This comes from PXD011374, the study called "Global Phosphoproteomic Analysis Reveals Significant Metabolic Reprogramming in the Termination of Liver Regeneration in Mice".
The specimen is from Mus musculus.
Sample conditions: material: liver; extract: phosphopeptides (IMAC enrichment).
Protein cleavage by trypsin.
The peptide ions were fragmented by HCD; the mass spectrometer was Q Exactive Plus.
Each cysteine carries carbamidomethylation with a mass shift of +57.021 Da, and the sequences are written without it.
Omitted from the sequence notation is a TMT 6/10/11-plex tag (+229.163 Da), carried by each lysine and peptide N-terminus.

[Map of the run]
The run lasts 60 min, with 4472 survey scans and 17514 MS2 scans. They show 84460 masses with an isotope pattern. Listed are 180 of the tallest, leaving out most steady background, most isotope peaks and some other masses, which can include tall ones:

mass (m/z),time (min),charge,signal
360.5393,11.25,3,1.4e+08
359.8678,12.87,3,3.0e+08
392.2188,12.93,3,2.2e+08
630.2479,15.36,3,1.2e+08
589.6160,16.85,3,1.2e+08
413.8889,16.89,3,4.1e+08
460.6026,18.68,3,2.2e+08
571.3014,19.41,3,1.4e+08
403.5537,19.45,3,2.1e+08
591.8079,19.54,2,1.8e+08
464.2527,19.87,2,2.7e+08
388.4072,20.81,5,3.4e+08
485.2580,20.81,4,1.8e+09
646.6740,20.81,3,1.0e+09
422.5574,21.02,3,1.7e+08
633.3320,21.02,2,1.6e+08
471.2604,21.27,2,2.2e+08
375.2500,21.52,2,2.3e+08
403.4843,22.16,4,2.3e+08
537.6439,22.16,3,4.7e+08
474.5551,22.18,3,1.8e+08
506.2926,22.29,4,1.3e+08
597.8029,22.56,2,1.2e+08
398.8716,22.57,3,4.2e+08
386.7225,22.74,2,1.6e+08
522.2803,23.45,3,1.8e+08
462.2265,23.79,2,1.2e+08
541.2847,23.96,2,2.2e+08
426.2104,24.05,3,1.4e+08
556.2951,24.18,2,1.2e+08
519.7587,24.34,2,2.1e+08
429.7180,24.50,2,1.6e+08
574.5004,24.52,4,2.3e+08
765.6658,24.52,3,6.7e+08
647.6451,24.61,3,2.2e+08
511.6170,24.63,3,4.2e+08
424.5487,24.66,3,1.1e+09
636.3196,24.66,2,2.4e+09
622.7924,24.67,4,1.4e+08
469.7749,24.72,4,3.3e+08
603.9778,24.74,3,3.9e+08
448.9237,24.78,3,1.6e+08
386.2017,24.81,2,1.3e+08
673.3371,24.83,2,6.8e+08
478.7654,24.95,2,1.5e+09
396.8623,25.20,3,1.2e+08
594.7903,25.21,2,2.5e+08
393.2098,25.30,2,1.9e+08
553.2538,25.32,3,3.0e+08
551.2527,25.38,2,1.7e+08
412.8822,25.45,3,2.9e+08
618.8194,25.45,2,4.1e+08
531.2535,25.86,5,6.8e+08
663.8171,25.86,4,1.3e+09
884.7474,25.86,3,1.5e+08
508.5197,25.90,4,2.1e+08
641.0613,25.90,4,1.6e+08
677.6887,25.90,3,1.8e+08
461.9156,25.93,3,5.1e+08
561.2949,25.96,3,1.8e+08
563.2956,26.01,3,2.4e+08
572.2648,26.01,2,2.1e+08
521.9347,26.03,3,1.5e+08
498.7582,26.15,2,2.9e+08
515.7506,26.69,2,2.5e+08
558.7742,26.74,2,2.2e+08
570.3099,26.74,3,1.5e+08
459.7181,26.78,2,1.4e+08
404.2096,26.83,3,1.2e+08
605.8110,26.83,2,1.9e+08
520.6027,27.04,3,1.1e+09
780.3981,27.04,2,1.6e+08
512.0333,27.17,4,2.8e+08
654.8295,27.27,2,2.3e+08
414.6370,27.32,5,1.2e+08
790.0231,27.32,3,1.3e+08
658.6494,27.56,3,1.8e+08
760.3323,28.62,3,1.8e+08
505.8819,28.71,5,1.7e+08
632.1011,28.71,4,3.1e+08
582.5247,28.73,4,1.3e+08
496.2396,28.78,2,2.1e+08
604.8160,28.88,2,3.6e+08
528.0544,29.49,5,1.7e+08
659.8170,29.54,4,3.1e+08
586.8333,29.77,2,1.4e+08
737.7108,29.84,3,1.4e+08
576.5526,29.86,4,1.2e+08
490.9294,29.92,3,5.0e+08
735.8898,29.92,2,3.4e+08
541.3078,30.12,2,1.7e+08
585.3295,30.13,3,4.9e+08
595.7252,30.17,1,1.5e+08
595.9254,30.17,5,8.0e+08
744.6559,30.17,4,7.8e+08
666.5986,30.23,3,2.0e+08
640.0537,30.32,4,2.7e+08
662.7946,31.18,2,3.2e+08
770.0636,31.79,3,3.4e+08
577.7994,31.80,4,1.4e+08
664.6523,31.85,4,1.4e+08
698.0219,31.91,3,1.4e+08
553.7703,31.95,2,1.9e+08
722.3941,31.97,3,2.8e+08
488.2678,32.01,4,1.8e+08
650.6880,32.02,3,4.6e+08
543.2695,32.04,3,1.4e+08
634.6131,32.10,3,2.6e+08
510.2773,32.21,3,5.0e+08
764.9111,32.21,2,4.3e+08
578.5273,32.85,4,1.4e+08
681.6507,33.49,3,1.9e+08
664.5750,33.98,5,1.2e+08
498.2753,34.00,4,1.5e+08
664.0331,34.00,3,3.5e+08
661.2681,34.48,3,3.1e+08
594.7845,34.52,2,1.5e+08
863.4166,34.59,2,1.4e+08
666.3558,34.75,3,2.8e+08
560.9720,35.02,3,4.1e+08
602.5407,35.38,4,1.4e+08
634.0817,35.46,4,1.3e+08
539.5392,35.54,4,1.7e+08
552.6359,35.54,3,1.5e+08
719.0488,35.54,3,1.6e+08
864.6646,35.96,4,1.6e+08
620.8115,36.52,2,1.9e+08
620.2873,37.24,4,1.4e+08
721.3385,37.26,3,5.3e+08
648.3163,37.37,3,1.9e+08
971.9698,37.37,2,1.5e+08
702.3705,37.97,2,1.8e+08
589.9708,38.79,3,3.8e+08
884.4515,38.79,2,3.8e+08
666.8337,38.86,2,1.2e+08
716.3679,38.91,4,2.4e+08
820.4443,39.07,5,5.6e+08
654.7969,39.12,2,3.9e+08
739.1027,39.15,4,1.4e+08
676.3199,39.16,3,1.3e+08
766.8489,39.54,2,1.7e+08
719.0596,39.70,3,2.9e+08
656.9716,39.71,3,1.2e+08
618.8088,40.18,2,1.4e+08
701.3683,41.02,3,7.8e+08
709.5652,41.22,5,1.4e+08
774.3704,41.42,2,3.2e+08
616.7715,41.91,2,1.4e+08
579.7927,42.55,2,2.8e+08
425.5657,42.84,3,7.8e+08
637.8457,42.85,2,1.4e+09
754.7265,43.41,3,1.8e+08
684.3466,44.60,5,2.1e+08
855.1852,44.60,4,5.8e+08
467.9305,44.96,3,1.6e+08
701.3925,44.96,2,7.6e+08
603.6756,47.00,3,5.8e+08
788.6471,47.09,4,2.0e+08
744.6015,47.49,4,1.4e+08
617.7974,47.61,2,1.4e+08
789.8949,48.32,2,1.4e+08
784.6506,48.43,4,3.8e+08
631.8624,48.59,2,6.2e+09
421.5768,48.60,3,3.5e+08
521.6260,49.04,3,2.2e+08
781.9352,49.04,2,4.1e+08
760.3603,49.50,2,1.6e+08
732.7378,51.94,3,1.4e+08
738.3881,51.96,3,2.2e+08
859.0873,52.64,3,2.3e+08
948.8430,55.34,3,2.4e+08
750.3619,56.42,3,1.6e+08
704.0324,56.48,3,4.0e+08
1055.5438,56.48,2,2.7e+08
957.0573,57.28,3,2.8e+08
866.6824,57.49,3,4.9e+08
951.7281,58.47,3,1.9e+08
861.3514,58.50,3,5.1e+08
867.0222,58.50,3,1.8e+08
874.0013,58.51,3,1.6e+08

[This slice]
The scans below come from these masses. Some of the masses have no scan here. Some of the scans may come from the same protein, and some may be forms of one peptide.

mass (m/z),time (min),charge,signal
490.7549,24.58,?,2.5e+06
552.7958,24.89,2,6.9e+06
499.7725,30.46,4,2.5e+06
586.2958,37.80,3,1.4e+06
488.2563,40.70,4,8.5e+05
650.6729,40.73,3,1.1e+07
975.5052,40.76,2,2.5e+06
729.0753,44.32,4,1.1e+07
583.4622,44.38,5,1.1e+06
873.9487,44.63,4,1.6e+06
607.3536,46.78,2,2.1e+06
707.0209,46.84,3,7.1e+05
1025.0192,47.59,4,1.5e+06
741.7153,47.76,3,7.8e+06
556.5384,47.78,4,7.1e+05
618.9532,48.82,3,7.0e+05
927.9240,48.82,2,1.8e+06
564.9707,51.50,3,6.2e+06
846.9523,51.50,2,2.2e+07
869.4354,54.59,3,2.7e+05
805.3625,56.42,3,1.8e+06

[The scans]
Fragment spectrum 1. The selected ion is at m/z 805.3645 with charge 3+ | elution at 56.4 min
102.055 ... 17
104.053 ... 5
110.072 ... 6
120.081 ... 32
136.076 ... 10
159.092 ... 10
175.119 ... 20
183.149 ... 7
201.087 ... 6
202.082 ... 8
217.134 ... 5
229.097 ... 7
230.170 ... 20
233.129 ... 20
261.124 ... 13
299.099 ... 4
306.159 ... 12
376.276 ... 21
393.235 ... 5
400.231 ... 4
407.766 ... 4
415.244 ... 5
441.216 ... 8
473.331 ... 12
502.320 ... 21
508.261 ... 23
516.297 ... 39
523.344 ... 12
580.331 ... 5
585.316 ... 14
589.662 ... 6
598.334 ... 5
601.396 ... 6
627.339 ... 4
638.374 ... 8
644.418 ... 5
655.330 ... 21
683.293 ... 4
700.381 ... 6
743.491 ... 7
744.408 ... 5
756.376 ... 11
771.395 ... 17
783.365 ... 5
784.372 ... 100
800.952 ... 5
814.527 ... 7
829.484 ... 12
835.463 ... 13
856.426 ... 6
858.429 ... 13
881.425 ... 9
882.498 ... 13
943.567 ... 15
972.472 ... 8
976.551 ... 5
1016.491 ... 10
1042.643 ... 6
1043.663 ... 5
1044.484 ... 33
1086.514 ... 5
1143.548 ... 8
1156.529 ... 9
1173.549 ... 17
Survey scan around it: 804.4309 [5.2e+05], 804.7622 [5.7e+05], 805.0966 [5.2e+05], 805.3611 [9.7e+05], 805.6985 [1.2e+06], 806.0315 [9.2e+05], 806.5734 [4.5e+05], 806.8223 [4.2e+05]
Top hit: YDFEPYVSNNSWS(ph)PIMR (very strong)
From: Rho GTPase-activating protein 45 (Arhgap45, Q3TBD2)
Fragment ions:
175.12: y1
306.16: y2
516.30: y4
683.29: y5
393.24: b1
508.26: b2
655.33: b3
784.37: b4
881.43: b5
1044.48: b6
1143.55: b7
585.32: y5-H3PO4
771.40: y6-H3PO4
858.43: y7-H3PO4
972.47: y8-H3PO4
1086.51: y9-H3PO4
1173.55: y10-H3PO4
627.34: a3
756.38: a4
1016.49: a6
202.08: internal SN
233.13: internal PY-CO
261.12: internal PY
102.06: imm. E
104.05: imm. M
120.08: imm. F
136.08: imm. Y
159.09: imm. W
230.17: intact tag

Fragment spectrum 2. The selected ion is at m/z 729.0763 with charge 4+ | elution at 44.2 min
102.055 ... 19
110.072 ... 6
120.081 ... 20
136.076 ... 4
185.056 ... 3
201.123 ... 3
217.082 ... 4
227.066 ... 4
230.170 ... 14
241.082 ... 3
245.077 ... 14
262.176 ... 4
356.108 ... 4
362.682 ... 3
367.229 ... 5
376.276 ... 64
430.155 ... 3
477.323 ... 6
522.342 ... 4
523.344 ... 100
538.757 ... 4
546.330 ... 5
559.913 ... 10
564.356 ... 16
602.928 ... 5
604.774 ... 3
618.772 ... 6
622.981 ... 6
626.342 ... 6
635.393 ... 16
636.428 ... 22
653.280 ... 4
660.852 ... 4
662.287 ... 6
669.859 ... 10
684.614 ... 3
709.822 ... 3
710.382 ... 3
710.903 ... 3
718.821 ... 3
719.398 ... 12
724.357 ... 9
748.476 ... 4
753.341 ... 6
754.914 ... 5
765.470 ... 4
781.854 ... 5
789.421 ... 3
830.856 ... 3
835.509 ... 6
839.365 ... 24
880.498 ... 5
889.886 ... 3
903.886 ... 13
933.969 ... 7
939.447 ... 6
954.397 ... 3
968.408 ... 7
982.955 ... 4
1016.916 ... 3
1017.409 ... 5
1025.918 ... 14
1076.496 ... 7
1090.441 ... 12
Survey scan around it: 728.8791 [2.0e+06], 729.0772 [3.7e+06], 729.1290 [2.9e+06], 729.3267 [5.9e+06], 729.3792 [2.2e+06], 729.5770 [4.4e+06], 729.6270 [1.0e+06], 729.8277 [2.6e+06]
Top hit: HNQDSQHCS(ph)LSGDEEDELFK (weak); or HNQDSQHCSLS(ph)GDEEDELFK (weak)
From: FK506-binding protein 15 (Fkbp15, Q6P9Q6)
Fragment ions (first sequence):
376.28: y1
523.34: y2
262.18: y2++
636.43: y3
765.47: y4
880.50: y5
367.23: b1
724.36: b4
362.68: b4++
939.45: b6
1076.50: b7
538.76: b7++
618.77: b8++
653.28: b9-H3PO4++
709.82: b10-H3PO4++
753.34: b11-H3PO4++
781.85: b12-H3PO4++
903.89: b14-H3PO4++
968.41: b15-H3PO4++
1025.92: b16-H3PO4++
1090.44: b17-H3PO4++
201.12: internal LS
217.08: internal DE-CO
227.07: internal DE-H2O
245.08: internal DE
102.06: imm. E
110.07: imm. H
120.08: imm. F
230.17: intact tag

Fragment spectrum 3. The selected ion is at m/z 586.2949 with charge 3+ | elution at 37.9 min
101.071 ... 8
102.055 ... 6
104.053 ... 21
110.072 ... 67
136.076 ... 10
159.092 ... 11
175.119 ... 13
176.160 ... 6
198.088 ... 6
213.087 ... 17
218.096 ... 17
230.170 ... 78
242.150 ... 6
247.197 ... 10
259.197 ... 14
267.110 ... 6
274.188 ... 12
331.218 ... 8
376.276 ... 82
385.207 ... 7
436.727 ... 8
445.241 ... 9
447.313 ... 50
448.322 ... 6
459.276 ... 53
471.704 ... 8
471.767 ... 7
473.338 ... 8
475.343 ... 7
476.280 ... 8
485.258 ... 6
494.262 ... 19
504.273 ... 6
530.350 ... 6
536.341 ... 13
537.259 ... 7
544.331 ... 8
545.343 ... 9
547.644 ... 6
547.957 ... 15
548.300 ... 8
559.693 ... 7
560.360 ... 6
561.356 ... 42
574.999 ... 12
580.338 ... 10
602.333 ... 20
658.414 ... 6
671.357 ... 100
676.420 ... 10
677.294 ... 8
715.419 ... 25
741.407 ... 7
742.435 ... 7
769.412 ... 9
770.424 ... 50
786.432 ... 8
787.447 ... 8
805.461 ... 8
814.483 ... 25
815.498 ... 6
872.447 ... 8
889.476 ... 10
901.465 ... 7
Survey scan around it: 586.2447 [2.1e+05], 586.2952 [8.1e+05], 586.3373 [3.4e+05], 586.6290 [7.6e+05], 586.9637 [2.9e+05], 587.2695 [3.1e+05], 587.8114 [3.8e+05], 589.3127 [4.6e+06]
Top hit: TQPDVMS(ph)QNAK (very strong)
From: Serine/threonine-protein kinase SMG1 (Smg1, Q8BKX6)
Fragment ions:
376.28: y1
447.31: y2
561.36: y3
331.22: b1
459.28: b2
671.36: b4
770.42: b5
901.47: b6
544.33: y3-NH3
889.48: y6-H3PO4
445.24: y6-H3PO4++
742.44: a5
213.09: internal PD
101.07: imm. Q
104.05: imm. M
230.17: intact tag

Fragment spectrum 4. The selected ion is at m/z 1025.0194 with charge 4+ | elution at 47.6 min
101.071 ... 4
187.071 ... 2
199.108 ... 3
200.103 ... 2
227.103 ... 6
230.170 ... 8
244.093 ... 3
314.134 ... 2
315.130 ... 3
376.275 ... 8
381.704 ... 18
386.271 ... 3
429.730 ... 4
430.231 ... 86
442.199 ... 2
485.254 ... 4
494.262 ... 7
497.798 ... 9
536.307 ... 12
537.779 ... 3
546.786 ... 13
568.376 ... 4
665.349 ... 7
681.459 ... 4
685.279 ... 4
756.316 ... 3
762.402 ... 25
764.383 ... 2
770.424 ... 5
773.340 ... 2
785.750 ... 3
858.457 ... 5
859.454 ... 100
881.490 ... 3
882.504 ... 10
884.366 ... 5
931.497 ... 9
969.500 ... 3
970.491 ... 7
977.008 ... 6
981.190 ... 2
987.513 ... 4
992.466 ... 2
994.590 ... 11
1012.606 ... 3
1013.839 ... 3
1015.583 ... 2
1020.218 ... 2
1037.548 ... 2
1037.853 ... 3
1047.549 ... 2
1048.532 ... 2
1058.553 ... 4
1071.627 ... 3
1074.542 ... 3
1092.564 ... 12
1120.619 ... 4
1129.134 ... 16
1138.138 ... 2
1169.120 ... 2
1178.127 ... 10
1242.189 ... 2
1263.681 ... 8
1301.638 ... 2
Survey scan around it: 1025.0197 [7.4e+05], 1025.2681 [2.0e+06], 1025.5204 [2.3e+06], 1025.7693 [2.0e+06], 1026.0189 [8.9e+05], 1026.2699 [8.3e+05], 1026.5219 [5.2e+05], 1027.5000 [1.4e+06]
Top hit: RLSLT(ph)PDPEKGEPPALDPESQGGEAQPPECK (weak); or RLS(ph)LTPDPEKGEPPALDPESQGGEAQPPECK (very weak)
From: FK506-binding protein 15 (Fkbp15, Q6P9Q6)
Fragment ions (first sequence):
376.28: y1
536.31: y2
665.35: y3
762.40: y4
381.70: y4++
859.45: y5
430.23: y5++
987.51: y6
494.26: y6++
1058.55: y7
1301.64: y10
386.27: b1
1092.56: b7
546.79: b7++
931.50: b12++
1120.62: b16++
1178.13: b17++
785.75: b17+++
1013.84: b24+++
969.50: y6-H2O
970.49: y6-NH3
485.25: y6-H2O++
568.38: b3-H2O
681.46: b4-H2O
994.59: b7-H3PO4
497.80: b7-H3PO4++
537.78: b7-H2O++
858.46: b11-NH3++
882.50: b12-H3PO4++
1071.63: b16-H3PO4++
1129.13: b17-H3PO4++
1169.12: b17-H2O++
1242.19: b19-H3PO4++
187.07: internal GE
199.11: internal PE-CO
200.10: internal AQ
227.10: internal PE
244.09: internal GGE
314.13: internal PES
315.13: internal GGEA
770.42: internal PEKGE
101.07: imm. Q
230.17: intact tag

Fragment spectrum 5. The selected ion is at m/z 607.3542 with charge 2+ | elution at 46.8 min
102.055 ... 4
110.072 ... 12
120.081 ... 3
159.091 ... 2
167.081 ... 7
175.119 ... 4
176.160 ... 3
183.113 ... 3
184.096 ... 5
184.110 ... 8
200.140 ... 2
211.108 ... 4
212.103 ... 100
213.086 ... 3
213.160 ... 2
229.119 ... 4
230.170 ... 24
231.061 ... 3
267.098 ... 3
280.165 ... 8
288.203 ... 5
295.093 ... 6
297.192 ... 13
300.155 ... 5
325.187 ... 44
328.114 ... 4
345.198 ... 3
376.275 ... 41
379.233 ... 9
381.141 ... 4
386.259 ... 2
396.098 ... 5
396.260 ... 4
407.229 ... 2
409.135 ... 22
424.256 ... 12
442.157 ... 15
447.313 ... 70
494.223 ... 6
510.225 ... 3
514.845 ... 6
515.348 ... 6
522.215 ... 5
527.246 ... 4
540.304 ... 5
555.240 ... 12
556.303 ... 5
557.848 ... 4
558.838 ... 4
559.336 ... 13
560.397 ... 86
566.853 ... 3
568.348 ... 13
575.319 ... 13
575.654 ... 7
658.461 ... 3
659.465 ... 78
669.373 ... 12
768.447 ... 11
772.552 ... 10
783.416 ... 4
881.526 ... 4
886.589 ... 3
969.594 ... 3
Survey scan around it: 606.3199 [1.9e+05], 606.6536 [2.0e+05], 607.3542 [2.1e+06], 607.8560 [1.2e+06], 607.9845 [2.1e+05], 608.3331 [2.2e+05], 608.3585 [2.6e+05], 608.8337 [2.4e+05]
Top hit: unidentified

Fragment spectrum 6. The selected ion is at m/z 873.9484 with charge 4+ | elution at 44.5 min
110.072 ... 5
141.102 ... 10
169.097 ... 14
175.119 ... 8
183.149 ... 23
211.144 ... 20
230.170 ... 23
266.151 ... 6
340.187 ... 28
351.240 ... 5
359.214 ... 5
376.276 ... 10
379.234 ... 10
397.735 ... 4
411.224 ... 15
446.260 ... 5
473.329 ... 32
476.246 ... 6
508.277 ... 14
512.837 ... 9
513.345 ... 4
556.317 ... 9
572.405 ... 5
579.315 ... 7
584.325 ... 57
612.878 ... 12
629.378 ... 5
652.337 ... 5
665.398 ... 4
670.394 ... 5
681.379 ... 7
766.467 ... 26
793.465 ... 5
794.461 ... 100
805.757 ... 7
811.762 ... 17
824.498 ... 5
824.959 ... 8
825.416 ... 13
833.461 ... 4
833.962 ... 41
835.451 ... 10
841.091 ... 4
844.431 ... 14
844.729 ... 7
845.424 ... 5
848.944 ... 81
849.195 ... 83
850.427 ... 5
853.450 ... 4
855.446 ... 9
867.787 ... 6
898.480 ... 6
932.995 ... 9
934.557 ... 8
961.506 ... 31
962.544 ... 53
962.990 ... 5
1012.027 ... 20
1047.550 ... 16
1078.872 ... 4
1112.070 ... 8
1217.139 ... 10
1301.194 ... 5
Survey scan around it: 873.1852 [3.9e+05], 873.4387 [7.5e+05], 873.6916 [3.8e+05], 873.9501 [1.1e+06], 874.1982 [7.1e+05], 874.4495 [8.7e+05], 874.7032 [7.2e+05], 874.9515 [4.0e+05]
Top hit: EGPAPIPAPLEATGS(ph)EPTEDAEGHKPK (moderate); or EGPAPIPAPLEATGSEPT(ph)EDAEGHKPK (very weak)
From: Na(+)/H(+) exchange regulatory cofactor NHE-RF3 (Pdzk1, Q9JIL4)
Fragment ions (first sequence):
376.28: y1
473.33: y2
512.84: y5++
612.88: y7++
670.39: y8++
833.96: y11++
556.32: y11+++
898.48: y12++
359.21: b1
584.33: b4
681.38: b5
794.46: b6
962.54: b8
824.96: y11-H2O++
933.00: y13-H3PO4++
961.51: y14-H3PO4++
1012.03: y15-H3PO4++
1047.55: y16-H3PO4++
1112.07: y17-H3PO4++
1217.14: y19-H3PO4++
1301.19: y21-H3PO4++
766.47: a6
934.56: a8
141.10: internal PA-CO
169.10: internal PA
183.15: internal PI-CO
211.14: internal PI
266.15: internal PAP
340.19: internal PLE
379.23: internal PAPI
411.22: internal APLE
508.28: internal PAPLE
579.32: internal PAPLEA
110.07: imm. H
230.17: intact tag

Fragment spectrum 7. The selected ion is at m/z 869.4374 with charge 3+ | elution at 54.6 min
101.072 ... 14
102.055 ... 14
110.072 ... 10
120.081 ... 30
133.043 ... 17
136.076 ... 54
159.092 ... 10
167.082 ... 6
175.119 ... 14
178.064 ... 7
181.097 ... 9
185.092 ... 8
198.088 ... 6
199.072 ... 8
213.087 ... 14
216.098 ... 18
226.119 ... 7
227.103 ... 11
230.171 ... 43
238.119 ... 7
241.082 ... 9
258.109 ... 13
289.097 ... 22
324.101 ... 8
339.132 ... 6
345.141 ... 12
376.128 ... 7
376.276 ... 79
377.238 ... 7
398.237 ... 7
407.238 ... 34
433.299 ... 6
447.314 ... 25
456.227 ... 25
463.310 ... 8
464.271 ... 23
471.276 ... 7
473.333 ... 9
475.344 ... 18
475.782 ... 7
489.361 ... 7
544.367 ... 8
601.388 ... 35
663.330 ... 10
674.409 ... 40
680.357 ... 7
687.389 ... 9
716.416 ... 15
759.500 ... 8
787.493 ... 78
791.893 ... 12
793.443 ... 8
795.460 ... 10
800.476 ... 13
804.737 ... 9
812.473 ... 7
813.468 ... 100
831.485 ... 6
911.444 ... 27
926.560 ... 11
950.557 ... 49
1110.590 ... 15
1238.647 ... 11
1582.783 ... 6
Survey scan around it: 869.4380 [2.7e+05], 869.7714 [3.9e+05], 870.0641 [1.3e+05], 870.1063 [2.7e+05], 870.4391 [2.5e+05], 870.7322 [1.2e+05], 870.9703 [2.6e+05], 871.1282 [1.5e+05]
Top hit: FSPLLYCQSQELPN(deam)GS(ph)VK (strong)
From: Na(+)/H(+) exchange regulatory cofactor NHE-RF3 (Pdzk1, Q9JIL4)
Fragment ions:
376.28: y1
475.34: y2
911.44: y6
456.23: y6++
377.24: b1
464.27: b2
674.41: b4
787.49: b5
950.56: b6
1110.59: b7
1238.65: b8
1582.78: b11
544.37: y3-H3PO4
601.39: y4-H3PO4
716.42: y5-H3PO4
813.47: y6-H3PO4
407.24: y6-H3PO4++
926.56: y7-H3PO4
759.50: a5
167.08: internal SP-H2O
185.09: internal SP
198.09: internal QS-H2O
213.09: internal PN(deam)
216.10: internal QS
258.11: internal QE
289.10: internal CQ
324.10: internal YC
345.14: internal SQE
376.13: internal CQS
101.07: imm. Q
102.06: imm. E
120.08: imm. F
133.04: imm. C(cam)
136.08: imm. Y
230.17: intact tag

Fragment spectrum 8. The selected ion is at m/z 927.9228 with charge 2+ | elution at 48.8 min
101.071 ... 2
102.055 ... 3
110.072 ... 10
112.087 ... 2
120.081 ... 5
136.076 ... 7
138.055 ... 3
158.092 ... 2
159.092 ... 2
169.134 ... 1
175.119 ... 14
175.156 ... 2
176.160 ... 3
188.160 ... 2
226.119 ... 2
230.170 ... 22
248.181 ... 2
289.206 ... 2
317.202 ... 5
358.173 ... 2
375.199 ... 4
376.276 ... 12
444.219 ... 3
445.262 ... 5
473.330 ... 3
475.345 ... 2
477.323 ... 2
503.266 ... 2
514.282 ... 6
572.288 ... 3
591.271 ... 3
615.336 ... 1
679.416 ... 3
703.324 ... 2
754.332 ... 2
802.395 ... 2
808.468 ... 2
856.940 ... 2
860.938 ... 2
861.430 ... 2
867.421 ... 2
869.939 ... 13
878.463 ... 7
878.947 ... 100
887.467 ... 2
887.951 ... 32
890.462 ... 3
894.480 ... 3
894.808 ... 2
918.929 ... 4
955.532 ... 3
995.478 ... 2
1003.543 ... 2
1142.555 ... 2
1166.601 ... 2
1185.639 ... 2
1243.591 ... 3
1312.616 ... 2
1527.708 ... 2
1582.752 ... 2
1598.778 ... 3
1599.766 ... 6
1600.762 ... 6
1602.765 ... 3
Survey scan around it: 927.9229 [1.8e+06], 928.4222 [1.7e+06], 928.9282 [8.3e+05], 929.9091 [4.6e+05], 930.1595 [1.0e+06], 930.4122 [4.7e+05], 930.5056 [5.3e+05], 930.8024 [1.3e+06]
Top hit: SQS(ph)TFQLYSEAER (strong)
From: Protein Shroom3 (Shroom3, Q9QXN0)
Fragment ions:
175.12: y1
375.20: y3
591.27: y5
754.33: y6
867.42: y7
995.48: y8
1142.56: y9
1243.59: y10
317.20: b1
445.26: b2
158.09: y1-NH3
358.17: y3-NH3
1312.62: y11-H3PO4
514.28: b3-H3PO4
615.34: b4-H3PO4
890.46: b6-H3PO4
1003.54: b7-H3PO4
1166.60: b8-H3PO4
1582.75: b12-H3PO4
289.21: a1
878.95: p-H3PO4++
918.93: p-H2O++
101.07: imm. Q
102.06: imm. E
112.09: imm. R-NH3
120.08: imm. F
136.08: imm. Y
230.17: intact tag

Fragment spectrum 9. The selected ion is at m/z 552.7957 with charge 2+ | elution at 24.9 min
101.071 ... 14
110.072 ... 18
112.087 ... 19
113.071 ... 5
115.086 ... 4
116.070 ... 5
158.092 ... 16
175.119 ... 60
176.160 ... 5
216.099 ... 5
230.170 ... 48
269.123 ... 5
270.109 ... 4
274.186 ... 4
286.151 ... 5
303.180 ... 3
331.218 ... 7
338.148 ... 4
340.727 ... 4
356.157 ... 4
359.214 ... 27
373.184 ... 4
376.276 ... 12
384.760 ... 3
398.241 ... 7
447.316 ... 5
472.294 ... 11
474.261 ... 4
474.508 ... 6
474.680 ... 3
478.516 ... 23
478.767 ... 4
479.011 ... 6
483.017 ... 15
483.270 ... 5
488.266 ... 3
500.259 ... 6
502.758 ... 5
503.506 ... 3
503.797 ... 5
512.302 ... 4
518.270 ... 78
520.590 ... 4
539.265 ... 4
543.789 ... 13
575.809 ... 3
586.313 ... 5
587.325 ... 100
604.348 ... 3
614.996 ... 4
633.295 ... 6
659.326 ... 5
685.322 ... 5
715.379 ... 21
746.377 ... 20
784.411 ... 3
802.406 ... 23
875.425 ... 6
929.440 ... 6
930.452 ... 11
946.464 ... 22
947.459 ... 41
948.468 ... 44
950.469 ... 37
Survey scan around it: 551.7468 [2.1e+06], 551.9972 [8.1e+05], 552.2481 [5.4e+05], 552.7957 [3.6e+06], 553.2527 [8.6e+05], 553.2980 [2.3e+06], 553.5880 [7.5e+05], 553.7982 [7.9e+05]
Top hit: ELDQSQR (very strong)
From: Na(+)/H(+) exchange regulatory cofactor NHE-RF3 (Pdzk1, Q9JIL4)
Fragment ions:
175.12: y1
303.18: y2
518.27: y4
633.30: y5
746.38: y6
359.21: b1
472.29: b2
587.33: b3
715.38: b4
802.41: b5
158.09: y1-NH3
286.15: y2-NH3
373.18: y3-NH3
500.26: y4-H2O
784.41: b5-H2O
331.22: a1
543.79: p-H2O++
216.10: internal QS
101.07: imm. Q
112.09: imm. R-NH3
230.17: intact tag

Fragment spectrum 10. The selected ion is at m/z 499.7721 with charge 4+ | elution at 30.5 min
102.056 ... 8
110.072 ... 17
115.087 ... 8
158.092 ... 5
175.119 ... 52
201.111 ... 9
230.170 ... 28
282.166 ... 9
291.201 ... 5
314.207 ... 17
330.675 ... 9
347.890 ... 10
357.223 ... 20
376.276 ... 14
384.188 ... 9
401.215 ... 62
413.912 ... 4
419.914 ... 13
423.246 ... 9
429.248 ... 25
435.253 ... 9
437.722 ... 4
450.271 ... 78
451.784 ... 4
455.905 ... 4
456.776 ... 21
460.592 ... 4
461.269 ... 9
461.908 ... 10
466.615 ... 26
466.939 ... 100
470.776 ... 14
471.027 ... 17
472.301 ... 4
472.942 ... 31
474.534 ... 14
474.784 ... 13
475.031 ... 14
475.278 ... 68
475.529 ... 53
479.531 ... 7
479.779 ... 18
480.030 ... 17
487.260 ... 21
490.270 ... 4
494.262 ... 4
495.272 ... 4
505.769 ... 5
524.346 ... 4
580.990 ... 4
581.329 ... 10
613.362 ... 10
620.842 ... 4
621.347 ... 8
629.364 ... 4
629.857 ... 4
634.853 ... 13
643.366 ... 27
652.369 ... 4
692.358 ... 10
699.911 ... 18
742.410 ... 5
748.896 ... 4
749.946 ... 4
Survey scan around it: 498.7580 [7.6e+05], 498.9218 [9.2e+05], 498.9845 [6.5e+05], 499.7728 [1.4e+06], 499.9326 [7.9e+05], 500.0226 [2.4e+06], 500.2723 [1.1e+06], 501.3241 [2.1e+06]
Top hit: RKQSES(ph)EIVPER (weak); or RKQS(ph)ESEIVPER (very weak)
From: TBC1 domain family member 14 (Tbc1d14, Q8CGA2)
Fragment ions (first sequence):
175.12: y1
401.22: y3
201.11: y3++
613.36: y5
742.41: y6
291.20: b3+++
692.36: b7++
461.91: b7+++
748.90: b8++
158.09: y1-NH3
384.19: y3-NH3
643.37: b7-H3PO4++
699.91: b8-H3PO4++
475.28: p-H3PO4++++
495.27: p-H2O++++
102.06: imm. E
230.17: intact tag
475.53: p-H3PO4++++ M+1

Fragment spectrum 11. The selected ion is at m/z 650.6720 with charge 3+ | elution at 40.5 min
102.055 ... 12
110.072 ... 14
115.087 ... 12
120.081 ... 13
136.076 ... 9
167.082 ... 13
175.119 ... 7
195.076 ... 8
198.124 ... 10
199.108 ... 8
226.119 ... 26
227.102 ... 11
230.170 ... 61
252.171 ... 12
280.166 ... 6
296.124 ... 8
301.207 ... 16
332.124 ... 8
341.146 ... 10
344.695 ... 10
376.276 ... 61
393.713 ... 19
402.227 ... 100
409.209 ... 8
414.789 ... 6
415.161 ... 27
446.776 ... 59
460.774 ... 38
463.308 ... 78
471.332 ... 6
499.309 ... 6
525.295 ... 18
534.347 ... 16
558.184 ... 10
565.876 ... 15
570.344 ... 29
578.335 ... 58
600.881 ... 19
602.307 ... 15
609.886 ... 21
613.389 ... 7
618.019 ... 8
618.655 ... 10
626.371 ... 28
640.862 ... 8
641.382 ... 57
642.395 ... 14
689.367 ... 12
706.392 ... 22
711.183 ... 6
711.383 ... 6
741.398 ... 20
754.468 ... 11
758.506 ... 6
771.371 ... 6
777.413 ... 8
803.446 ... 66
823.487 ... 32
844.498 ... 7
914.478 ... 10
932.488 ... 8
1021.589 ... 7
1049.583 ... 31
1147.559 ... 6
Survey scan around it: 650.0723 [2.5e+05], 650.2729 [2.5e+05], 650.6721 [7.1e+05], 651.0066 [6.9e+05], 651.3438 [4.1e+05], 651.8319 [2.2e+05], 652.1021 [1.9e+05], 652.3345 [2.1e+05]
Top hit: APTAALS(ph)PEPQDSK (very strong)
From: Scaffold attachment factor B1 (Safb, D3YXK2) (or a close relative)
Fragment ions:
376.28: y1
463.31: y2
578.34: y3
706.39: y4
803.45: y5
402.23: y5++
932.49: y6
301.21: b1
499.31: b3
570.34: b4
641.38: b5
754.47: b6
1147.56: b9
689.37: y4-NH3
344.70: y4-H2O++
393.71: y5-NH3++
914.48: y6-H2O
823.49: b7-H3PO4
1049.58: b9-H3PO4
613.39: a5
198.12: internal PQ-CO
199.11: internal PT
226.12: internal PQ
227.10: internal PE
341.15: internal PQD
102.06: imm. E
230.17: intact tag

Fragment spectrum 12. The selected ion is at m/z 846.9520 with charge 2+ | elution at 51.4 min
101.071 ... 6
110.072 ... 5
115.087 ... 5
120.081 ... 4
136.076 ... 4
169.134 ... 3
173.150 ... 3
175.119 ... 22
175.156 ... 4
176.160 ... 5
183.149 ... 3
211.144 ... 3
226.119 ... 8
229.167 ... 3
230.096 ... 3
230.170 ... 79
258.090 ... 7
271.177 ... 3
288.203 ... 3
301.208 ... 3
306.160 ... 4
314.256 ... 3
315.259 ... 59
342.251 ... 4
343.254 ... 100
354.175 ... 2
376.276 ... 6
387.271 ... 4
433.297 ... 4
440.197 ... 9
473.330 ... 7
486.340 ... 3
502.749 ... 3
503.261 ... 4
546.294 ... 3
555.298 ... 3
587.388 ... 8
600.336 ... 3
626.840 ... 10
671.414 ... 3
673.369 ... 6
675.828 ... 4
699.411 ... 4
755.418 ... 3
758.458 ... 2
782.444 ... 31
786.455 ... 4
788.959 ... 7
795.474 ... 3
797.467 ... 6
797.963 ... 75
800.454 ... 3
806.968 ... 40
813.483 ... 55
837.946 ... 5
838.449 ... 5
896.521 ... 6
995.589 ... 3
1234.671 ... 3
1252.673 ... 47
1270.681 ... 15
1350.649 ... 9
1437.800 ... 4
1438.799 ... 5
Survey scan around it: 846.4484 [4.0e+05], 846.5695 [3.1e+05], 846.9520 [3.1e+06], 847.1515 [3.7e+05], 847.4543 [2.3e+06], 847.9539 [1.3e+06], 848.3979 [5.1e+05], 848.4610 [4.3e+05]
Top hit: IPCVT(ph)PETVVIR (very strong)
From: Ankyrin-1 (Ank1, Q02357)
Fragment ions:
175.12: y1
288.20: y2
387.27: y3
486.34: y4
587.39: y5
813.48: y7
1350.65: y11
675.83: y11++
343.25: b1
600.34: b3
699.41: b4
271.18: y2-NH3
795.47: y7-H2O
896.52: y8-H3PO4
995.59: y9-H3PO4
1252.67: y11-H3PO4
626.84: y11-H3PO4++
782.44: b5-H3PO4
315.26: a1
671.41: a4
797.96: p-H3PO4++
837.95: p-H2O++
230.10: internal PC-CO
258.09: internal PC
230.17: intact tag
838.45: p-H2O++ M+1

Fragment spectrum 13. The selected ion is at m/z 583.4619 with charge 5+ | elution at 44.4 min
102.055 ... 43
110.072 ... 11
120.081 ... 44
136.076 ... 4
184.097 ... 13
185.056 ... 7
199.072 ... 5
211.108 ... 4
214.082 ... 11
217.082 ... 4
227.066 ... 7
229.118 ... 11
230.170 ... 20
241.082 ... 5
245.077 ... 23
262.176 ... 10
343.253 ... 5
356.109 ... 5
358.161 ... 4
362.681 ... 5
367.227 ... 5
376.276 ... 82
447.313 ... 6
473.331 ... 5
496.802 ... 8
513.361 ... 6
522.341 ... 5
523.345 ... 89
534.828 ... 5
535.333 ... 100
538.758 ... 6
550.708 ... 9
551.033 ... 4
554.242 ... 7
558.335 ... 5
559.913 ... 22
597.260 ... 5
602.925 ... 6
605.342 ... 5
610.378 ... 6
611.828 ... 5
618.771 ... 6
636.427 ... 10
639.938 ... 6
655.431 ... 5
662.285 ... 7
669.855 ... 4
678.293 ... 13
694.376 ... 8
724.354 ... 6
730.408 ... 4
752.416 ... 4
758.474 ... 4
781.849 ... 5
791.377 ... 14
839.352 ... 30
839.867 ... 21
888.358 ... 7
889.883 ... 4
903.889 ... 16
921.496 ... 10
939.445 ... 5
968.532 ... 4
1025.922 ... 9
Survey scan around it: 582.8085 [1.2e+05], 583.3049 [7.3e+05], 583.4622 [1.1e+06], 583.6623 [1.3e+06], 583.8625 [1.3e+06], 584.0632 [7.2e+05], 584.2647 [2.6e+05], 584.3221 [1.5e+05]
Top hit: HNQDSQHCSLS(ph)GDEEDELFK (strong); or HNQDSQHCS(ph)LSGDEEDELFK (very weak)
From: FK506-binding protein 15 (Fkbp15, Q6P9Q6)
Fragment ions (first sequence):
376.28: y1
523.35: y2
262.18: y2++
636.43: y3
367.23: b1
724.35: b4
362.68: b4++
939.45: b6
538.76: b7++
618.77: b8++
662.29: b9++
888.36: b13++
781.85: b12-H3PO4++
839.35: b13-H3PO4++
903.89: b14-H3PO4++
1025.92: b16-H3PO4++
217.08: internal DE-CO
227.07: internal DE-H2O
245.08: internal DE
358.16: internal DEL
102.06: imm. E
110.07: imm. H
120.08: imm. F
230.17: intact tag

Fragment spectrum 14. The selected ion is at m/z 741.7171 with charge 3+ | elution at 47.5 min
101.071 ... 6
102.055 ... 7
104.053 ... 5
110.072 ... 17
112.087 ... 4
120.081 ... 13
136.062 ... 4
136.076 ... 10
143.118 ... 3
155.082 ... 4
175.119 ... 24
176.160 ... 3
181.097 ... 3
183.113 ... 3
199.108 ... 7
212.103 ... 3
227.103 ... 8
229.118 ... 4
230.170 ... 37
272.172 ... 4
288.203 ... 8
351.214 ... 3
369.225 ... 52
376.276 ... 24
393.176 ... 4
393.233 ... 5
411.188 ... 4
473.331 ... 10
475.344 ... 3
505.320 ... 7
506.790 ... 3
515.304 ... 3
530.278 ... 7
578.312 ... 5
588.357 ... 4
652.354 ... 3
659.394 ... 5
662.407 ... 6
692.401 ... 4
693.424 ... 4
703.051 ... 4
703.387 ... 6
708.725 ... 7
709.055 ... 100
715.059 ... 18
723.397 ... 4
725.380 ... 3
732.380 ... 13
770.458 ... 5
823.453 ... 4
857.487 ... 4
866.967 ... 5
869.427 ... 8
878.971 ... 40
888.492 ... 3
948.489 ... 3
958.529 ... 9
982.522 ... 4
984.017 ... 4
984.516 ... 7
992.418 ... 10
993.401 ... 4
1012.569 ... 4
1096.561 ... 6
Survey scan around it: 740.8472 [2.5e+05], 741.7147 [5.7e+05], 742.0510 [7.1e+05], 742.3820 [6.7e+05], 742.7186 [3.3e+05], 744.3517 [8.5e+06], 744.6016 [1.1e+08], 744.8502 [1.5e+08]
Top hit: YGQFSGLNPGGRPIT(ph)PPR (very strong)
From: Serine/threonine-protein phosphatase PP1-alpha catalytic subunit (Ppp1ca, P62137)
Fragment ions:
175.12: y1
272.17: y2
369.23: y3
393.23: b1
578.31: b3
725.38: b4
869.43: b6
982.52: b7
1096.56: b8
732.38: b12++
351.21: y3-H2O
662.41: y6-H3PO4
515.30: y10-H3PO4++
866.97: y17-H3PO4++
878.97: b15-H3PO4++
709.06: p-H3PO4+++
155.08: internal PG
212.10: internal NP
101.07: imm. Q
112.09: imm. R-NH3
120.08: imm. F
136.08: imm. Y
230.17: intact tag

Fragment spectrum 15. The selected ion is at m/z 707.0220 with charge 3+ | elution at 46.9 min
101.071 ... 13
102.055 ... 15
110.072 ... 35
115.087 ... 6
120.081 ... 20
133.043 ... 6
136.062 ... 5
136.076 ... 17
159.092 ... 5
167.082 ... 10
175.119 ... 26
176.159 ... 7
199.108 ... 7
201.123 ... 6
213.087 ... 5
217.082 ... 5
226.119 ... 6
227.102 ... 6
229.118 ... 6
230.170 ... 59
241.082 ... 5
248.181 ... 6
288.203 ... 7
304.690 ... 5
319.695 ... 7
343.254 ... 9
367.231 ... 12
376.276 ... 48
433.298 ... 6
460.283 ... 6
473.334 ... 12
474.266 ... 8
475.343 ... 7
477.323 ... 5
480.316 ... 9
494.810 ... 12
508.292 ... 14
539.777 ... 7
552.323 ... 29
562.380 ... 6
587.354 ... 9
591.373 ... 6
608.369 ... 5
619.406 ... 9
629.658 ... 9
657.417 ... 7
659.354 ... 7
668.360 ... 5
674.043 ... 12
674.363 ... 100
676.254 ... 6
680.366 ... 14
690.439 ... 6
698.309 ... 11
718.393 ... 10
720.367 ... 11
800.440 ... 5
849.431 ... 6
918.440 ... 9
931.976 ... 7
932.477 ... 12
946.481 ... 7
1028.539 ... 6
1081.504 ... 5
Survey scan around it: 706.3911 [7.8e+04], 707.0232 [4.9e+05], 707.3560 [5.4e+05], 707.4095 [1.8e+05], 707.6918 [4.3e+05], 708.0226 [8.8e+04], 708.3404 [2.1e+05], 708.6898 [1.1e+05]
Top hit: LFS(ph)DEDDRQINTK (very strong)
From: Protein lin-9 homolog (Lin9, Q8C735)
Fragment ions:
376.28: y1
477.32: y2
591.37: y3
494.81: y6++
552.32: y7++
674.36: y9++
343.25: b1
918.44: b6-H3PO4
101.07: imm. Q
102.06: imm. E
120.08: imm. F
230.17: intact tag

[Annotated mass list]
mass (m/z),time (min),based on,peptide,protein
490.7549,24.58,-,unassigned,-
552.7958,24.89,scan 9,ELDQSQR,Pdzk1
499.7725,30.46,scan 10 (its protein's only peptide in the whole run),RKQSES(ph)EIVPER (site uncertain),Tbc1d14 (rests on one peptide)
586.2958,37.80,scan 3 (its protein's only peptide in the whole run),TQPDVMS(ph)QNAK,Smg1 (rests on one peptide)
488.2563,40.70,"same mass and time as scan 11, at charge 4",APTAALS(ph)PEPQDSK,Safb (or a close relative)
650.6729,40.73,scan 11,APTAALS(ph)PEPQDSK,Safb (or a close relative)
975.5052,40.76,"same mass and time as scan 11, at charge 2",APTAALS(ph)PEPQDSK,Safb (or a close relative)
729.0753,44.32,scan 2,HNQDSQHCS(ph)LSGDEEDELFK (site uncertain),Fkbp15
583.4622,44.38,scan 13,HNQDSQHCSLS(ph)GDEEDELFK (site uncertain),Fkbp15
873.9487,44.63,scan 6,EGPAPIPAPLEATGS(ph)EPTEDAEGHKPK (site uncertain),Pdzk1
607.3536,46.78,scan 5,unassigned,-
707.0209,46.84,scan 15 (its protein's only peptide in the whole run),LFS(ph)DEDDRQINTK,Lin9 (rests on one peptide)
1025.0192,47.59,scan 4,RLSLT(ph)PDPEKGEPPALDPESQGGEAQPPECK (site uncertain),Fkbp15
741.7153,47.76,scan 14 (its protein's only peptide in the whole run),YGQFSGLNPGGRPIT(ph)PPR,Ppp1ca (rests on one peptide)
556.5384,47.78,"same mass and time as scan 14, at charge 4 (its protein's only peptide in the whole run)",YGQFSGLNPGGRPIT(ph)PPR,Ppp1ca (rests on one peptide)
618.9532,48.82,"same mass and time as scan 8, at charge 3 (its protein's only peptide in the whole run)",SQS(ph)TFQLYSEAER,Shroom3 (rests on one peptide)
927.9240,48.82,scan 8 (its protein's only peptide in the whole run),SQS(ph)TFQLYSEAER,Shroom3 (rests on one peptide)
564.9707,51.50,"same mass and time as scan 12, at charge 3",IPCVT(ph)PETVVIR,Ank1
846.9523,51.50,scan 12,IPCVT(ph)PETVVIR,Ank1
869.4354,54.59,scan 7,FSPLLYCQSQELPN(deam)GS(ph)VK,Pdzk1
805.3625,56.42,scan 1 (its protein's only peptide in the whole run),YDFEPYVSNNSWS(ph)PIMR,Arhgap45 (rests on one peptide)

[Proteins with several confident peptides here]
- Scans 2, 4 and 13: 2 peptides of FK506-binding protein 15 (Fkbp15, Q6P9Q6). These scans cover residues 1089-1119 and 1149-1168 of its 1216 residues.
- Scans 6, 7 and 9: 3 peptides of Na(+)/H(+) exchange regulatory cofactor NHE-RF3 (Pdzk1, Q9JIL4). These scans cover residues 104-110 and 333-377 of its 519 residues.